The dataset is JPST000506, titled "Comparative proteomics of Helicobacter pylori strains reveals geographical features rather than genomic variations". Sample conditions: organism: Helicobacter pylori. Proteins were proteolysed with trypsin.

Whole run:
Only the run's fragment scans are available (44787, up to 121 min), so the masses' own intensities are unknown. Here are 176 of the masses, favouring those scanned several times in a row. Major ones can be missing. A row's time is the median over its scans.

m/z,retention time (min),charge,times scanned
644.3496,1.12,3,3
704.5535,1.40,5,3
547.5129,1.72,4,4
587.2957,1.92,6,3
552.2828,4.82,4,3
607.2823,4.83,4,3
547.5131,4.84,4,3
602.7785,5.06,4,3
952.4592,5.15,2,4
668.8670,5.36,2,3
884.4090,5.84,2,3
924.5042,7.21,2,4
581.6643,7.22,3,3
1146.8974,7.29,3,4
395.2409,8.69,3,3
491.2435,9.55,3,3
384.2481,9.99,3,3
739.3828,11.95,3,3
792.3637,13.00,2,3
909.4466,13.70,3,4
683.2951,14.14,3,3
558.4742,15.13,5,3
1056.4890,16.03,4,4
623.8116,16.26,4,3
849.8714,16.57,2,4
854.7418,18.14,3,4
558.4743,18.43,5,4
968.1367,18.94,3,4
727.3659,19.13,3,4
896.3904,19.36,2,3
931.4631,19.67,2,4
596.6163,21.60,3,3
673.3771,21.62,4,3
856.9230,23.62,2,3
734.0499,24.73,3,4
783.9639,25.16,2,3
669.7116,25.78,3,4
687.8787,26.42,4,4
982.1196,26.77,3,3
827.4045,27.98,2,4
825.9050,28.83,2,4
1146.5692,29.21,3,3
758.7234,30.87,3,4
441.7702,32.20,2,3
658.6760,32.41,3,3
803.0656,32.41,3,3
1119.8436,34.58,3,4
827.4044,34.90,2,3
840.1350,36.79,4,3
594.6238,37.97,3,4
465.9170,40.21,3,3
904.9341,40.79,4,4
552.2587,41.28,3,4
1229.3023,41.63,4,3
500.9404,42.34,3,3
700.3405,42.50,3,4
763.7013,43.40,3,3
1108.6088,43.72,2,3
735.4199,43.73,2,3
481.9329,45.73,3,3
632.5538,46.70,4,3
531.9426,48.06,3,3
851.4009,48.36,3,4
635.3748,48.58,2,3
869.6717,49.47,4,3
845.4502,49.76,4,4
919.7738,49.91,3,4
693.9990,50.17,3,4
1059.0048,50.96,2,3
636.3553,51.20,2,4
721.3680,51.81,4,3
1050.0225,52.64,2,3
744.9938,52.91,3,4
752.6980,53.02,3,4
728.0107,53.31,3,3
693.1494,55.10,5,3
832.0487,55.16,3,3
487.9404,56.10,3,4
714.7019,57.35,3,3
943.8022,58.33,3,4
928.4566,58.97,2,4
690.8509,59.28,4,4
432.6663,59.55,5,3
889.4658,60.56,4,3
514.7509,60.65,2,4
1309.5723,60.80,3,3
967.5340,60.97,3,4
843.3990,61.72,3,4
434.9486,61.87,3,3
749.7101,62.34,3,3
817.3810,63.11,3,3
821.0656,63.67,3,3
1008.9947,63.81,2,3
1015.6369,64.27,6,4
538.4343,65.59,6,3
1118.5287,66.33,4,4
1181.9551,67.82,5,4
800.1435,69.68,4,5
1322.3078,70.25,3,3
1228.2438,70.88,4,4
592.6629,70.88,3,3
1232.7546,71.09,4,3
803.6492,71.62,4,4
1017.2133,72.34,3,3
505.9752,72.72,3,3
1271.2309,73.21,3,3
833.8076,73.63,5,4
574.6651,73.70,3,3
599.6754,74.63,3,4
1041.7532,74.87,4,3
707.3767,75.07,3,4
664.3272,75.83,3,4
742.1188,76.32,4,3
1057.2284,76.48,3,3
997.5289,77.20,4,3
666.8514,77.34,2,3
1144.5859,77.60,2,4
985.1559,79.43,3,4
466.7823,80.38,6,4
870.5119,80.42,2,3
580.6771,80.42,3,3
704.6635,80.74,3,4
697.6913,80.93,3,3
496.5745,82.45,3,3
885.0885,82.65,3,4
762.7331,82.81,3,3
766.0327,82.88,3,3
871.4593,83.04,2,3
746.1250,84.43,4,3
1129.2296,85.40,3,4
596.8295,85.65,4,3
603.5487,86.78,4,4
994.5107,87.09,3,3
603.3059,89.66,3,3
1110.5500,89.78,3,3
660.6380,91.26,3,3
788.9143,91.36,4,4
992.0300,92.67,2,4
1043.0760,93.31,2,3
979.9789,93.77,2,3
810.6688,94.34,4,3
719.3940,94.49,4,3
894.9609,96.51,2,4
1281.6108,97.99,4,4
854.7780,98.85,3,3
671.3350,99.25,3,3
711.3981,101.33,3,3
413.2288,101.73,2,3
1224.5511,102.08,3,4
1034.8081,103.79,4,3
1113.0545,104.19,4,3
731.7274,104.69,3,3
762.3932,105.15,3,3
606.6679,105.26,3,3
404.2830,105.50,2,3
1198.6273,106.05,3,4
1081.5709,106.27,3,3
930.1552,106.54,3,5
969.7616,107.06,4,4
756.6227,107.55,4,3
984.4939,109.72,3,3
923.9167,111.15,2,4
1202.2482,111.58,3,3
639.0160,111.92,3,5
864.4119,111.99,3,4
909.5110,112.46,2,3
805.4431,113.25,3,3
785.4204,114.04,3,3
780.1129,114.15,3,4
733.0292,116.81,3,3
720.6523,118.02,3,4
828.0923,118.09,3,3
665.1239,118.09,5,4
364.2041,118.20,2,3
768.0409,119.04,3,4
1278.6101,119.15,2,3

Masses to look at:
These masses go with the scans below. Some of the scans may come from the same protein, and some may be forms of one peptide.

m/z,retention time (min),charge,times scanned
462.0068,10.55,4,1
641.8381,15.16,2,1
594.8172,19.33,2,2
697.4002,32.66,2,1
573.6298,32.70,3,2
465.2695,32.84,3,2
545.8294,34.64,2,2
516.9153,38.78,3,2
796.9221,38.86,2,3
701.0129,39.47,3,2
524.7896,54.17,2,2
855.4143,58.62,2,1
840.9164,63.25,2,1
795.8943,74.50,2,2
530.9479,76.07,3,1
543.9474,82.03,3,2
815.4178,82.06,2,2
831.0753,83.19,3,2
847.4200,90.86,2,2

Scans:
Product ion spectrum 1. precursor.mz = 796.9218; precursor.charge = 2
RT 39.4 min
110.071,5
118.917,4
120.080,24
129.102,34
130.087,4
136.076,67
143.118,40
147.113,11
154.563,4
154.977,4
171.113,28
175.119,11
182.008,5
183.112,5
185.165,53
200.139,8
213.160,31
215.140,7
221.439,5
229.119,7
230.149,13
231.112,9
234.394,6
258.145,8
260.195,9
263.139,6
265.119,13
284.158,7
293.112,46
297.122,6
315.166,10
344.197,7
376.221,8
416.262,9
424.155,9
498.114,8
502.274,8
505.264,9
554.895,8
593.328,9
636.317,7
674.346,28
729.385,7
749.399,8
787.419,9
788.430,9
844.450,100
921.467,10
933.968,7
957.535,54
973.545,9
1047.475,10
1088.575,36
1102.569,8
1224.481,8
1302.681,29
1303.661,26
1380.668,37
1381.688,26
Marked peaks: 136.08 imm(Y) | 143.12 internal LG-CO | 171.11 internal LG | 175.12 y1 | 185.17 a2 | 213.16 b2 | 263.14 internal VY | 265.12 internal YE-CO | 293.11 internal YE | 376.22 b3 | 416.26 y4 | 424.16 internal YEM | 505.26 b4 | 636.32 b5 | 674.35 y6 | 749.40 b6 | 787.42 y7 | 844.45 y8 | 957.54 y9 | 1088.58 y10 | 1380.67 y12
Best match: IVYEMLGIEEGLAR
Reliability: 0.99
From: Large ribosomal subunit protein uL16 (rplP, P56041)

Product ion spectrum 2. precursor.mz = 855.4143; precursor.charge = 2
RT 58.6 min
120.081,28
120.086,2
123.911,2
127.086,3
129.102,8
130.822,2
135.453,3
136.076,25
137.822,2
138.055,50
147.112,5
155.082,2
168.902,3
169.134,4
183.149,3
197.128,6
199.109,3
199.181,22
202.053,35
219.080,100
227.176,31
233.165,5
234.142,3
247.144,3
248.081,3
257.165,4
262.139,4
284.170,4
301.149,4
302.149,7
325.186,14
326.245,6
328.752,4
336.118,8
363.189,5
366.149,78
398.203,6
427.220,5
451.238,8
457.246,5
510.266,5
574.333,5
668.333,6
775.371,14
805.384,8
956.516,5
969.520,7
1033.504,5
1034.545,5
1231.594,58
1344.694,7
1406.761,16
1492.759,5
Marked peaks: 120.08 imm(F) | 129.10 y1-H2O | 136.08 imm(Y) | 147.11 y1 | 155.08 b2-CH4SO | 199.11 internal PT | 219.08 b2 | 302.15 b3-CH4SO | 366.15 b3 | 427.22 internal PTLD | 457.25 y3 | 805.38 y6 | 1033.50 y8 | 1231.59 y10 | 1344.69 y11
Best match: AM[Oxidation]FLPTLDANYYFK
Reliability: 0.99
From: Outer-membrane protein of the hefABC efflux system (hefA, A0A238GUZ6)

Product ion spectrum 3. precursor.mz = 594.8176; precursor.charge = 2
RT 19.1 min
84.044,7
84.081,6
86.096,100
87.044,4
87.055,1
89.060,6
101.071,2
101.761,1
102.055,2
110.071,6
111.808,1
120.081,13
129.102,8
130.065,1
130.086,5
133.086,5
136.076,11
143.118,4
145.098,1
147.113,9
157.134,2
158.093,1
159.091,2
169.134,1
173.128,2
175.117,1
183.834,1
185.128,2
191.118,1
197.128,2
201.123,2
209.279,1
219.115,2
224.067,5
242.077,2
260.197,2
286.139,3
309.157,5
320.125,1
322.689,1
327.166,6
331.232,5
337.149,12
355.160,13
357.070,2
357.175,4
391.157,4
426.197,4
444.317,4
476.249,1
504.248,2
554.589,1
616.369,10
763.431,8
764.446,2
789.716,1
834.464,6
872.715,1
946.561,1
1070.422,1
Marked peaks: 84.08 imm(K-NH3) | 86.10 imm(L/I) | 120.08 imm(F) | 129.10 y1-H2O | 130.09 y1-NH3 | 147.11 y1 | 157.13 internal IA-CO | 173.13 internal SI-CO | 185.13 internal IA | 201.12 internal SI | 224.07 b3-H2O | 242.08 b3 | 260.20 y2 | 286.14 internal GDI | 320.13 internal FGD | 327.17 a4 | 331.23 y3 | 337.15 b4-H2O | 355.16 b4 | 357.18 internal GDIA | 391.16 internal AFGD | 426.20 b5 | 444.32 y4 | 616.37 y6 | 763.43 y7 | 834.46 y8
Best match: GN[Ammonia-loss]SIAFGDIAIK
Reliability: 0.70
From: Large ribosomal subunit protein uL16 (rplP, P56041), if the peptide is right

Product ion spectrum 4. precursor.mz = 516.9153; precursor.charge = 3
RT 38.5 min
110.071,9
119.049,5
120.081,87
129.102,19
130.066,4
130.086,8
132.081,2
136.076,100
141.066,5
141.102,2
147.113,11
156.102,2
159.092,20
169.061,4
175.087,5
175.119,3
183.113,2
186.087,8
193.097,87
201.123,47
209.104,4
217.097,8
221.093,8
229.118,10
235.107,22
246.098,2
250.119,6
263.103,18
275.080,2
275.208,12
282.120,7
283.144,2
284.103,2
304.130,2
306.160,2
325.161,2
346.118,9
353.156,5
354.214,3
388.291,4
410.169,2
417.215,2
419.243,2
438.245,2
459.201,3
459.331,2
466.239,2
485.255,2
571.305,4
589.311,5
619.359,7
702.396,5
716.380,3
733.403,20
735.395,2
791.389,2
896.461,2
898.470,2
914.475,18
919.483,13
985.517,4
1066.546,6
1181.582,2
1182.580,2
Marked peaks: 120.08 imm(F) | 129.10 y1-H2O | 130.09 y1-NH3 | 136.08 imm(Y) | 147.11 y1 | 159.09 imm(W) | 193.10 a2 | 221.09 b2 | 235.11 internal FD-CO | 263.10 internal FD | 275.08 internal NC[Carbamidomethyl] | 275.21 y2 | 346.12 internal NC[Carbamidomethyl]A | 388.29 y3 | 410.17 internal FDF | 459.20 internal NC[Carbamidomethyl]AI | 459.33 y4 | 619.36 y5 | 716.38 y6-NH3 | 733.40 y6 | 919.48 y7 | 1066.55 y8 | 1181.58 y9 | 1182.58 y9 isotope
Best match: GYFDFWNC[Carbamidomethyl]AIKK
Reliability: 0.99
From: Exodeoxyribonuclease III (xth, A0AB74KKX4)

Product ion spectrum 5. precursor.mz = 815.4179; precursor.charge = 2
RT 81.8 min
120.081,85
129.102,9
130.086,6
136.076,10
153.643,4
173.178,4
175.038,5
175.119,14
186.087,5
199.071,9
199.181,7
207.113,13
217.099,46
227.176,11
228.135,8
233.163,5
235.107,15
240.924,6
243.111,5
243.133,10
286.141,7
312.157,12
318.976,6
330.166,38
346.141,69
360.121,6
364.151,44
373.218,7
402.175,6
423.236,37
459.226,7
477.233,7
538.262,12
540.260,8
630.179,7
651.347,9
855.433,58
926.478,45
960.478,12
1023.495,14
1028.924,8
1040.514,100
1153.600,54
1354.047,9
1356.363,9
Marked peaks: 120.08 imm(F) | 175.12 y1 | 186.09 internal NA | 199.18 internal LL-CO | 207.11 a2 | 217.10 b2-H2O | 227.18 internal LL | 228.14 internal LN | 235.11 b2 | 243.11 internal NAG | 243.13 internal EL | 312.16 internal SEL-H2O | 330.17 internal SEL | 346.14 b3-H2O | 364.15 b3 | 423.24 y3 | 459.23 b4-H2O | 477.23 b4 | 538.26 y4 | 651.35 y5 | 855.43 y7 | 926.48 y8 | 1023.50 y9-NH3 | 1040.51 y9 | 1153.60 y10
Best match: FSELLNAGFIDTFR
Reliability: 0.99
From: Exodeoxyribonuclease III (xth, A0AB74KKX4)

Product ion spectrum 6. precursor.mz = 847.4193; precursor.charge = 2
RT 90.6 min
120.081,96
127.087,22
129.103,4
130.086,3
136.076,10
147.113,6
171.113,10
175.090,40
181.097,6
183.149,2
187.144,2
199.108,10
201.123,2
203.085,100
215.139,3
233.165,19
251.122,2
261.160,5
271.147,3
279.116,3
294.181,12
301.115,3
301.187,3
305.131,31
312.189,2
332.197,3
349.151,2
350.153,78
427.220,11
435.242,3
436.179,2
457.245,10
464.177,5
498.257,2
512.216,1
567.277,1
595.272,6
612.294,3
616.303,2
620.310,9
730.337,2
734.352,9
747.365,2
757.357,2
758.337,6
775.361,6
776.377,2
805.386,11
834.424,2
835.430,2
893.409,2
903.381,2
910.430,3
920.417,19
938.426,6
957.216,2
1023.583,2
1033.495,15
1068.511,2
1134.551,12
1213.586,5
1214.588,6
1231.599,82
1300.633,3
Compared with scan 2, this peptide measures about 15.99 Da lighter. The peaks in common include that scan's y1, y3, y6, y8 and y10. Shifted by that mass: that scan's b2 to 203.09, b3 to 350.15.
Marked peaks: 120.08 imm(F) | 129.10 y1-H2O | 130.09 y1-NH3 | 136.08 imm(Y) | 147.11 y1 | 171.11 internal PT-CO | 175.09 a2 | 181.10 internal PT-H2O | 187.14 internal TL-CO | 199.11 internal PT | 203.09 b2 | 215.14 internal TL | 233.17 internal FL-CO | 251.12 internal MF-CO | 261.16 internal FL | 279.12 internal MF | 294.18 y2 | 301.12 internal DAN | 312.19 internal LPT | 349.15 internal ANY | 350.15 b3 | 427.22 internal PTLD | 457.25 y3 | 464.18 internal DANY | 498.26 internal PTLDA | 512.22 internal ANYY | 612.29 internal PTLDAN | 616.30 y10++ | 620.31 y4 | 734.35 y5 | 805.39 y6 | 903.38 y7-NH3 | 920.42 y7 | 1033.50 y8 | 1134.55 y9 | 1213.59 y10-H2O | 1214.59 y10-H2O isotope | 1231.60 y10
Best match: AMFLPTLDANYYFK
Reliability: 0.99
From: Outer-membrane protein of the hefABC efflux system (hefA, A0A238GUZ6)

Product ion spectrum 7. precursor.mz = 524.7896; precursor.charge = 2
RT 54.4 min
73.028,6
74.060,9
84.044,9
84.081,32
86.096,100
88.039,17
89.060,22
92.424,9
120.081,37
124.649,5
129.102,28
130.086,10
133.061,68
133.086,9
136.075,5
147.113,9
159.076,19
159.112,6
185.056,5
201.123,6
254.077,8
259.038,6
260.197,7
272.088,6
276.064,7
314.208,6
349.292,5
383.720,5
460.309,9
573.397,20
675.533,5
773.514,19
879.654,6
Marked peaks: 84.08 imm(K-NH3) | 86.10 imm(L/I) | 88.04 a1 | 129.10 y1-H2O | 130.09 y1-NH3 | 147.11 y1 | 260.20 y2 | 276.06 b2 | 314.21 internal SIL | 460.31 y4 | 573.40 y5 | 773.51 y7
Best match: DC[Carbamidomethyl]SILSLLK
Reliability: 0.99
From: Uracil-DNA glycosylase (HGK51_03190, A0ABD7CF24)

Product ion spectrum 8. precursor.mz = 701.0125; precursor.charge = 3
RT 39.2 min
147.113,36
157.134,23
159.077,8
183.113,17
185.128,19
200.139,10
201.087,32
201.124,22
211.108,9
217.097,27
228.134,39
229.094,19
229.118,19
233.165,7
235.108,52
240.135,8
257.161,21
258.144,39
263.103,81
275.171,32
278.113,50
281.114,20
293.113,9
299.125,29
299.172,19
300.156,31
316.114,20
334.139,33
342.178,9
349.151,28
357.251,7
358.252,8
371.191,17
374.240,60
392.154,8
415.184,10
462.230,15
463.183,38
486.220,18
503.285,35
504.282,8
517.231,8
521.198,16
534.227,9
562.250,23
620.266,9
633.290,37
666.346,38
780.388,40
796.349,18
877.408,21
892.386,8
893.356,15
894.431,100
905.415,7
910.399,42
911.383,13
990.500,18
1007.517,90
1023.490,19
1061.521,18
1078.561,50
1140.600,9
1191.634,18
Marked peaks: 147.11 y1 | 157.13 internal LA-CO | 185.13 internal LA | 200.14 internal NL-CO | 201.09 internal AE | 201.12 internal EV-CO | 211.11 internal EV-H2O | 228.13 internal NL | 229.09 internal NN | 229.12 internal EV | 235.11 a2 | 257.16 y2-H2O | 258.14 y2-NH3 | 263.10 b2 | 275.17 y2 | 278.11 internal YN | 293.11 internal YE | 299.17 internal NLA | 300.16 internal AEV | 316.11 internal DAE | 334.14 b3 | 342.18 internal LNN | 349.15 internal AYN | 371.19 internal AEVA | 374.24 y3 | 392.15 internal NNY | 415.18 internal DAEV | 463.18 b4 | 503.29 y4 | 521.20 internal NNYE | 562.25 b5 | 633.29 b6 | 666.35 y5 | 780.39 y6 | 796.35 b7 | 877.41 y7-NH3 | 892.39 b8-H2O | 893.36 b8-NH3 | 894.43 y7 | 910.40 b8 | 990.50 y8-NH3 | 1007.52 y8 | 1023.49 b9 | 1061.52 y9-NH3 | 1078.56 y9 | 1191.63 y10
Best match: FDAEVAYNLALNNYEVQK
Reliability: 0.99
From: Outer-membrane protein of the hefABC efflux system (hefA, A0A238GUZ6)

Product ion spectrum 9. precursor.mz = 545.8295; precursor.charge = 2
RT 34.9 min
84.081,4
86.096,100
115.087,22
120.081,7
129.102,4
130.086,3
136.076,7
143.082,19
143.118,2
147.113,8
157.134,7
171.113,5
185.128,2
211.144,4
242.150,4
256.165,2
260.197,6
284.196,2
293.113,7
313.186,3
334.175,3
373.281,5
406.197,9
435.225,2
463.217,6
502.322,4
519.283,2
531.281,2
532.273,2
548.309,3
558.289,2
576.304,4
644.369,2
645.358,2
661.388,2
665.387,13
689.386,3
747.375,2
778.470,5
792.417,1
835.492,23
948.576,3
Marked peaks: 84.08 imm(K-NH3) | 86.10 imm(L/I) | 115.09 a2 | 129.10 y1-H2O | 130.09 y1-NH3 | 136.08 imm(Y) | 143.08 b2 | 143.12 internal LG-CO | 147.11 y1 | 157.13 internal AL-CO | 171.11 internal LG | 185.13 internal AL | 242.15 internal ALG | 256.17 b3 | 260.20 y2 | 284.20 internal LGL | 293.11 internal YE | 313.19 b4 | 334.18 internal GLY | 373.28 y3 | 406.20 internal LYE | 463.22 internal GLYE | 502.32 y4 | 519.28 internal LYEL | 665.39 y5 | 778.47 y6 | 835.49 y7 | 948.58 y8
Best match: AALGLYELLK
Reliability: 0.99
From: Outer-membrane protein of the hefABC efflux system (hefA, A0A238GUZ6)

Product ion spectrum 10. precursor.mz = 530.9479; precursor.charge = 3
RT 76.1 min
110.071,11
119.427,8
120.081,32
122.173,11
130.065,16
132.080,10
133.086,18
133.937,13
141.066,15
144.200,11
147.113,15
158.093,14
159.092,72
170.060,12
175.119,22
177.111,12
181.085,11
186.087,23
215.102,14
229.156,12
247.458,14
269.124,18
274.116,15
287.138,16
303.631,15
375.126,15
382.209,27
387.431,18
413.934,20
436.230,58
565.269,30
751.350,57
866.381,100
Marked peaks: 120.08 imm(F) | 158.09 a2 | 159.09 imm(W) | 175.12 y1 | 186.09 b2 | 215.10 internal VD | 269.12 b3-H2O | 287.14 b3 | 382.21 b4-H2O | 436.23 y3 | 565.27 y4 | 751.35 y5 | 866.38 y6
Best match: ANTIILVDWENFR
Reliability: 0.99
From: Nuclease (AM496_06085, A0ABD4B532)

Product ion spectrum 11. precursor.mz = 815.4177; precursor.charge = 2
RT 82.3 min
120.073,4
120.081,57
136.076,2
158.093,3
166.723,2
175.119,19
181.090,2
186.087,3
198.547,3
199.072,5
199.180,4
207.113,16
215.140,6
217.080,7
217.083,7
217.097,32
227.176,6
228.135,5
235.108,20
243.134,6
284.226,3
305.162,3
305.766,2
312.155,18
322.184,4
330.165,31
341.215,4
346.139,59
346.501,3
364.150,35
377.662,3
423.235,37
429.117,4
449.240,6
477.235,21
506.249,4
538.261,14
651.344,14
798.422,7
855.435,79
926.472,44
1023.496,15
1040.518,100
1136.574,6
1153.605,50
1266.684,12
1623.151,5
The same precursor as scan 5. Recurring here: scan 5's y1, y3, y4, y5, y7, y8, y9 and y10.
Marked peaks: 120.08 imm(F) | 158.09 y1-NH3 | 175.12 y1 | 186.09 internal NA | 199.07 internal SE-H2O | 199.18 internal LL-CO | 207.11 a2 | 215.14 internal EL-CO | 217.08 internal SE | 217.10 b2-H2O | 227.18 internal LL | 228.14 internal LN | 235.11 b2 | 243.13 internal EL | 305.16 y2-NH3 | 312.16 internal SEL-H2O | 322.18 y2 | 330.17 internal SEL | 346.14 b3-H2O | 364.15 b3 | 423.24 y3 | 449.24 a4 | 477.24 b4 | 538.26 y4 | 651.34 y5 | 798.42 y6 | 855.44 y7 | 926.47 y8 | 1023.50 y9-NH3 | 1040.52 y9 | 1136.57 y10-NH3 | 1153.61 y10 | 1266.68 y11
Best match: FSELLNAGFIDTFR
Reliability: 0.99
From: Exodeoxyribonuclease III (xth, A0AB74KKX4)

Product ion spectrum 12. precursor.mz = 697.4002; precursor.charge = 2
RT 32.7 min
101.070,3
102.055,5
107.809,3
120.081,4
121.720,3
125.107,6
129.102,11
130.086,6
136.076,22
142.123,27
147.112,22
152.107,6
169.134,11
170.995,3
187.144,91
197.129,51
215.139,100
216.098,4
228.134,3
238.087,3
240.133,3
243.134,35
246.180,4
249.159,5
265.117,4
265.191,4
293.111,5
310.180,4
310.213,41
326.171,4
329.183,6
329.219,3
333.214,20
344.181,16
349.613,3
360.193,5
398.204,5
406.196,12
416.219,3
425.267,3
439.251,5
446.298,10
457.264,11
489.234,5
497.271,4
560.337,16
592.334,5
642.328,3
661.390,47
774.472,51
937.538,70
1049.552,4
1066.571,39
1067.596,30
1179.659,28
Marked peaks: 102.06 imm(E) | 129.10 y1-H2O | 130.09 y1-NH3 | 136.08 imm(Y) | 147.11 y1 | 187.14 a2 | 197.13 b2-H2O | 215.14 b2 | 216.10 internal TN | 228.13 internal NL | 243.13 internal LE | 246.18 y2 | 265.12 internal EY-CO | 293.11 internal EY | 310.21 b3-H2O | 326.17 internal TLE-H2O | 329.18 internal LTN | 333.21 y3 | 344.18 internal TLE | 406.20 internal LEY | 439.25 b4-H2O | 446.30 y4 | 457.26 b4 | 560.34 y5 | 661.39 y6 | 774.47 y7 | 937.54 y8 | 1049.55 y9-NH3 | 1066.57 y9 | 1179.66 y10
Best match: LTLEYLTNLSVK
Reliability: 0.99
From: Outer-membrane protein of the hefABC efflux system (hefA, A0A238GUZ6)

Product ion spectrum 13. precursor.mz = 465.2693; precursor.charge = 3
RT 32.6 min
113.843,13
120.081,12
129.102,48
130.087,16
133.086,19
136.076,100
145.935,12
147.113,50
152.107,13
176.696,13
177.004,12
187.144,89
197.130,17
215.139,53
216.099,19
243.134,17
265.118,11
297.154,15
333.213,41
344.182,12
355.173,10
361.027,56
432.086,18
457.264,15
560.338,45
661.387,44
Same neutral mass as scan 12, at another charge and at about the same time. The peaks in common include that scan's b2, b4, y1, y3, y5 and y6.
Marked peaks: 129.10 y1-H2O | 130.09 y1-NH3 | 136.08 imm(Y) | 147.11 y1 | 187.14 a2 | 197.13 b2-H2O | 215.14 b2 | 216.10 internal TN | 243.13 internal LE | 333.21 y3 | 344.18 internal TLE | 457.26 b4 | 560.34 y5 | 661.39 y6
Best match: LTLEYLTNLSVK
Reliability: 0.99
From: Outer-membrane protein of the hefABC efflux system (hefA, A0A238GUZ6)

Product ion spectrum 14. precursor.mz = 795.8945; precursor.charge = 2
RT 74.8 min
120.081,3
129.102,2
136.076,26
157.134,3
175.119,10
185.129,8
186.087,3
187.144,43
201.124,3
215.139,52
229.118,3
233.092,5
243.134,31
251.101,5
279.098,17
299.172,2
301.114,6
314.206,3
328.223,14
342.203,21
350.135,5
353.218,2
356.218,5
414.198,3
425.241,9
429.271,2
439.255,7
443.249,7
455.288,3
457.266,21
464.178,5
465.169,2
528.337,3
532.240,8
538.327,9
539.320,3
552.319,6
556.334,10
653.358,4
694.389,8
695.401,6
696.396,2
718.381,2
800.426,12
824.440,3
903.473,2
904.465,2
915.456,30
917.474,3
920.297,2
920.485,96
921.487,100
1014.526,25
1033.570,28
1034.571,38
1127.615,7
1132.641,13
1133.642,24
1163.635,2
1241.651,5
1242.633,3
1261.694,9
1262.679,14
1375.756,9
Marked peaks: 120.08 imm(F) | 136.08 imm(Y) | 175.12 y1 | 251.10 a2 | 279.10 b2 | 350.14 b3 | 464.18 b4 | 552.32 y4 | 653.36 y5 | 800.43 y6 | 915.46 y7 | 1014.53 y8 | 1127.62 y9 | 1241.65 y10
Best match: YDANLVDFTTYLR
Reliability: 0.99
From: Outer-membrane protein of the hefABC efflux system (hefA, A0A238GUZ6)

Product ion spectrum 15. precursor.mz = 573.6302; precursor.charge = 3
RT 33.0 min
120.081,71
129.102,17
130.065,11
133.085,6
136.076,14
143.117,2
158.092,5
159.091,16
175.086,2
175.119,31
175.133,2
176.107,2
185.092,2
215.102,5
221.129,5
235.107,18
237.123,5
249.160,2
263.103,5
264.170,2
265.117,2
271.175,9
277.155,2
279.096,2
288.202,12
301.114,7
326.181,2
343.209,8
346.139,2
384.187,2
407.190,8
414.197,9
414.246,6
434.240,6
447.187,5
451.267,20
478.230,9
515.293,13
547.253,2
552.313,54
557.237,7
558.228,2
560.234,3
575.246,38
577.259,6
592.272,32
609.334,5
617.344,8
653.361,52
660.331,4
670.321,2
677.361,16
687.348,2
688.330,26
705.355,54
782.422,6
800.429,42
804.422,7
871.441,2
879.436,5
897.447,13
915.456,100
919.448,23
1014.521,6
Compared with scan 14, this peptide measures about 128.09 Da heavier. Recurring here: that scan's y1, y4, y5, y6, y7 and y8. Moved by the same mass: that scan's b2 to 407.19 (b3 here), b3 to 478.23 (b4 here), b4 to 592.27 (b5 here).
Marked peaks: 120.08 imm(F) | 136.08 imm(Y) | 158.09 y1-NH3 | 175.12 y1 | 215.10 internal VD | 235.11 internal DF-CO | 237.12 internal TY-CO | 249.16 internal YL-CO | 263.10 internal DF | 264.17 a2 | 265.12 internal TY | 271.18 y2-NH3 | 277.16 internal YL | 279.10 internal YD | 288.20 y2 | 301.11 internal DAN | 407.19 b3 | 414.20 internal DANL | 434.24 y3-NH3 | 451.27 y3 | 478.23 b4 | 552.31 y4 | 575.25 b5-NH3 | 592.27 b5 | 653.36 y5 | 677.36 a6 | 687.35 b6-H2O | 688.33 b6-NH3 | 705.36 b6 | 782.42 y6-H2O | 800.43 y6 | 804.42 b7 | 897.45 y7-H2O | 915.46 y7 | 919.45 b8 | 1014.52 y8
Best match: KYDANLVDFTTYLR
Reliability: 0.99
From: Outer-membrane protein of the hefABC efflux system (hefA, A0A238GUZ6)

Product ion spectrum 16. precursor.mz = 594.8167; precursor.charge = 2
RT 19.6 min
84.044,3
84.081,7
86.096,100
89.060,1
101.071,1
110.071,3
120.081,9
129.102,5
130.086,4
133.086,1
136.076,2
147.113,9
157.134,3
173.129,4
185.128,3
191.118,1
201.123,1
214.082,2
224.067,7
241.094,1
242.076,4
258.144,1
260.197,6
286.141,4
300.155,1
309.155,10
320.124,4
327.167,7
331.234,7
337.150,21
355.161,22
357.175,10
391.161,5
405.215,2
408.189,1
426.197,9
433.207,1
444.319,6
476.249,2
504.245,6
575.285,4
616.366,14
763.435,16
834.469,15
Marked peaks: 84.08 imm(K-NH3) | 86.10 imm(L/I) | 120.08 imm(F) | 129.10 y1-H2O | 130.09 y1-NH3 | 147.11 y1 | 157.13 internal IA-CO | 173.13 internal SI-CO | 185.13 internal IA | 201.12 internal SI | 214.08 a3 | 224.07 b3-H2O | 242.08 b3 | 260.20 y2 | 286.14 internal GDI | 300.16 internal DIA | 320.12 internal FGD | 327.17 a4 | 331.23 y3 | 337.15 b4-H2O | 355.16 b4 | 357.18 internal GDIA | 391.16 internal AFGD | 408.19 b5-H2O | 426.20 b5 | 433.21 internal FGDI | 444.32 y4 | 616.37 y6 | 763.44 y7 | 834.47 y8
Best match: GN[Ammonia-loss]SIAFGDIAIK
Reliability: 0.70
From: Large ribosomal subunit protein uL16 (rplP, P56041), if the peptide is right

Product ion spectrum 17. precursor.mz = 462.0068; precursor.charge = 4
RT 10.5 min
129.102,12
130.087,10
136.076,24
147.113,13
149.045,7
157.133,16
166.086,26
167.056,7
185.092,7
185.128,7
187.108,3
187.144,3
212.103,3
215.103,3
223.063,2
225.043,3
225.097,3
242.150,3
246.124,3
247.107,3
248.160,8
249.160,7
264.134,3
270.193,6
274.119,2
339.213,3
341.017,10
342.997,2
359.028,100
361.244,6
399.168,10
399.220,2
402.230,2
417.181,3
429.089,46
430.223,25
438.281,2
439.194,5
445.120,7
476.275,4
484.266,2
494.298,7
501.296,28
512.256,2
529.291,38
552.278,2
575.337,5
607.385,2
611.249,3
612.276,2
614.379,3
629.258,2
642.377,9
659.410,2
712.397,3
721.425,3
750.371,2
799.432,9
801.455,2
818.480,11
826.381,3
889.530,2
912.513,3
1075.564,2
Marked peaks: 129.10 y1-H2O | 130.09 y1-NH3 | 136.08 imm(Y) | 147.11 y1 | 248.16 y2 | 270.19 b2 | 361.24 y3 | 402.23 a3 | 430.22 b3 | 439.19 internal SHVD | 476.28 y4 | 501.30 a4 | 529.29 b4 | 575.34 y5 | 614.38 a5 | 642.38 b5 | 712.40 y6 | 799.43 y7 | 912.51 y8
Best match: RLC[Carbamidomethyl]VLQYLSHVDITK
Reliability: 0.99
From: Helix-turn-helix domain-containing protein (F7218_00580, A0A7K1NYA6)

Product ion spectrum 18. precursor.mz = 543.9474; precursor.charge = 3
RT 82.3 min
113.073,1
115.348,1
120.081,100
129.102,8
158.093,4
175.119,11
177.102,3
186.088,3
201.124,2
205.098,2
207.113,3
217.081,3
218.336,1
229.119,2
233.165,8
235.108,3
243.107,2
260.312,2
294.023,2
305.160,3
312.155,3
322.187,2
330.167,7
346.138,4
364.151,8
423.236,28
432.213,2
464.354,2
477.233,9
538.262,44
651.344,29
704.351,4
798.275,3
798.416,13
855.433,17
The same neutral mass as scan 11, in a different charge state and at about the same time. The peaks in common include scan 11's b4, y1, y2, y3, y4, y5, y6 and y7.
Marked peaks: 120.08 imm(F) | 158.09 y1-NH3 | 175.12 y1 | 177.10 internal GF-CO | 186.09 internal NA | 201.12 internal ID-CO | 205.10 internal GF | 207.11 a2 | 217.08 internal SE | 229.12 internal ID | 235.11 b2 | 243.11 internal NAG | 305.16 y2-NH3 | 312.16 internal SEL-H2O | 322.19 y2 | 330.17 internal SEL | 346.14 b3-H2O | 364.15 b3 | 423.24 y3 | 477.23 b4 | 538.26 y4 | 651.34 y5 | 798.42 y6 | 855.43 y7
Best match: FSELLNAGFIDTFR
Reliability: 0.99
From: Exodeoxyribonuclease III (xth, A0AB74KKX4)

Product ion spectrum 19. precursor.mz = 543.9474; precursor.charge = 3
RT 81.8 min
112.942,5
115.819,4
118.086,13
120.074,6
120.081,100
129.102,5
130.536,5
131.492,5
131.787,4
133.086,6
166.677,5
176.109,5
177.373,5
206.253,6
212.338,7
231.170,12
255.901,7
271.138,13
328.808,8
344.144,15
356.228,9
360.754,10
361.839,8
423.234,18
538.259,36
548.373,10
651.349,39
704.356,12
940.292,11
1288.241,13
Same precursor as scan 18. The peaks in common include that scan's y3, y4 and y5.
Marked peaks: 120.08 imm(F) | 423.23 y3 | 538.26 y4 | 651.35 y5 | 704.36 b6
Best match: FSELLNAGFIDTFR
Reliability: 0.90
From: Exodeoxyribonuclease III (xth, A0AB74KKX4)

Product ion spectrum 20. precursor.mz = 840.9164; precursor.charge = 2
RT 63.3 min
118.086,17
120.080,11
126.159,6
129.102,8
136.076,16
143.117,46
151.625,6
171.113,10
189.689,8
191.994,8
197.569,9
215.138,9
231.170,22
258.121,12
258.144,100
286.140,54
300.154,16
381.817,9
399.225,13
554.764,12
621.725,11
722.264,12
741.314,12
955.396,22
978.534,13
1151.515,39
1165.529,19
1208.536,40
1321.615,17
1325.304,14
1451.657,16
Marked peaks: 118.09 y1 | 143.12 internal LG-CO | 171.11 internal LG | 231.17 y2 | 258.14 a2 | 286.14 b2 | 300.15 internal GLE | 399.23 b3 | 955.40 b8 | 1151.52 b10 | 1208.54 b11 | 1321.62 b12
Best match: [Carbamidomethyl]-DILGSDHC[Carbamidomethyl]PVGLELV
Reliability: 0.70
From: Exodeoxyribonuclease III (xth, A0AB74KKX4), if the peptide is right

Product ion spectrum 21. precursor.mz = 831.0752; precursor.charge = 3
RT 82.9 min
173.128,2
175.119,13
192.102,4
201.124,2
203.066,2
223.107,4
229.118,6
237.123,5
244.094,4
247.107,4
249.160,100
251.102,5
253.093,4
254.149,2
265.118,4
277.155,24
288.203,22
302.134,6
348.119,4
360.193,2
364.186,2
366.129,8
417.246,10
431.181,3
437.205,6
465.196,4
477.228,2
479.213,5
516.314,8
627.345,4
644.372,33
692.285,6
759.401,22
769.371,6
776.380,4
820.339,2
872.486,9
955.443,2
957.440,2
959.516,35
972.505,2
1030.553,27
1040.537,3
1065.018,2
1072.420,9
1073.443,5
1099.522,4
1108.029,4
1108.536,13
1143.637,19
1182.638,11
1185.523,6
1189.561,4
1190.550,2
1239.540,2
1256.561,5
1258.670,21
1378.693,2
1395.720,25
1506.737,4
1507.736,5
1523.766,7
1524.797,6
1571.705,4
Marked peaks: 173.13 internal SL-CO | 175.12 y1 | 201.12 internal SL | 203.07 internal SD | 223.11 internal YS-CO | 229.12 internal VE | 244.09 internal EN | 249.16 a2 | 251.10 internal YS | 253.09 internal HD | 277.16 b2 | 288.20 y2 | 302.13 internal SDV | 348.12 internal YSD-H2O | 364.19 b3 | 366.13 internal YSD | 417.25 y3 | 465.20 internal YSDV | 479.21 b4 | 516.31 y4 | 627.35 y5-NH3 | 644.37 y5 | 759.40 y6 | 872.49 y7 | 959.52 y8 | 1030.55 y9 | 1099.52 y19-NH3++ | 1108.03 y19++ | 1143.64 y10 | 1189.56 y20++ | 1258.67 y11 | 1378.69 y12-NH3 | 1395.72 y12
Best match: IYSDVENFQHDLASLDQVELR
Reliability: 0.99
From: Nuclease (AM496_06085, A0ABD4B532)

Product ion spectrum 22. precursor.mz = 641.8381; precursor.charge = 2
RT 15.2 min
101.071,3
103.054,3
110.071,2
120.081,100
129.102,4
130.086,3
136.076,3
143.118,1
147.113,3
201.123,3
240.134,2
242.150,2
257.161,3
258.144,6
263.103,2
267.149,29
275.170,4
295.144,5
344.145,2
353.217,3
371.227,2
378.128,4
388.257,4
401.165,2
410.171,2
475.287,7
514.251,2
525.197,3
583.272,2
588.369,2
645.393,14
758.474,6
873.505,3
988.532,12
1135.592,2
Marked peaks: 101.07 imm(Q) | 120.08 imm(F) | 129.10 y1-H2O | 130.09 y1-NH3 | 147.11 y1 | 201.12 internal LS | 242.15 internal LQ | 257.16 y2-H2O | 258.14 y2-NH3 | 263.10 internal FD | 267.15 a2 | 275.17 y2 | 295.14 b2 | 344.15 internal DDI | 371.23 y3-NH3 | 378.13 internal FDD | 388.26 y3 | 401.17 internal DDIG | 410.17 b3 | 475.29 y4 | 525.20 b4 | 588.37 y5 | 645.39 y6 | 758.47 y7 | 873.51 y8 | 988.53 y9 | 1135.59 y10
Best match: FFDDIGLSLQK
Reliability: 0.99
From: Outer-membrane protein of the hefABC efflux system (hefA, A0A238GUZ6)

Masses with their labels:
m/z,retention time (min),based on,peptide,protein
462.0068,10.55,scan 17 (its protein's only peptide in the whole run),RLC[Carbamidomethyl]VLQYLSHVDITK,Helix-turn-helix domain-containing protein (A0A7K1NYA6) (rests on one peptide)
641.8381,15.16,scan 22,FFDDIGLSLQK,hefA
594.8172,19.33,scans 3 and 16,GN[Ammonia-loss]SIAFGDIAIK (uncertain),"rplP, if the peptide is right"
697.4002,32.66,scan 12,LTLEYLTNLSVK,hefA
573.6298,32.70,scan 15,KYDANLVDFTTYLR,hefA
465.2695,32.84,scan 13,LTLEYLTNLSVK,hefA
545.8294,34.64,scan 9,AALGLYELLK,hefA
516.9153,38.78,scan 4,GYFDFWNC[Carbamidomethyl]AIKK,xth
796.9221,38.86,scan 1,IVYEMLGIEEGLAR,rplP
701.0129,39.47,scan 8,FDAEVAYNLALNNYEVQK,hefA
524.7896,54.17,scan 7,DC[Carbamidomethyl]SILSLLK,Uracil-DNA glycosylase (A0ABD7CF24)
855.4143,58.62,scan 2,AM[Oxidation]FLPTLDANYYFK,hefA
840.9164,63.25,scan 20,[Carbamidomethyl]-DILGSDHC[Carbamidomethyl]PVGLELV (uncertain),"xth, if the peptide is right"
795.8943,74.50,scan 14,YDANLVDFTTYLR,hefA
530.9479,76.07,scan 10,ANTIILVDWENFR,Nuclease (A0ABD4B532)
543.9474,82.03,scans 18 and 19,FSELLNAGFIDTFR,xth
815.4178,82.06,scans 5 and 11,FSELLNAGFIDTFR,xth
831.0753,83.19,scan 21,IYSDVENFQHDLASLDQVELR,Nuclease (A0ABD4B532)
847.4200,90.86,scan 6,AMFLPTLDANYYFK,hefA

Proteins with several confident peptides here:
- Scans 2, 6, 8, 9, 12, 13, 14, 15 and 22: 7 peptides of Outer-membrane protein of the hefABC efflux system (hefA, A0A238GUZ6). These scans cover residues 83-92, 119-132, 263-274, 356-366, 425-438 and 444-461 of its 477 residues.
- Scans 4, 5, 11, 18 and 19: 2 peptides of Exodeoxyribonuclease III (xth, A0AB74KKX4). These scans cover residues 49-60 and 190-203 of its 266 residues. Scan 20 may belong here too.
- Scans 10 and 21: 2 peptides of Nuclease (AM496_06085, A0ABD4B532). These scans cover residues 3-15 and 104-124 of its 243 residues.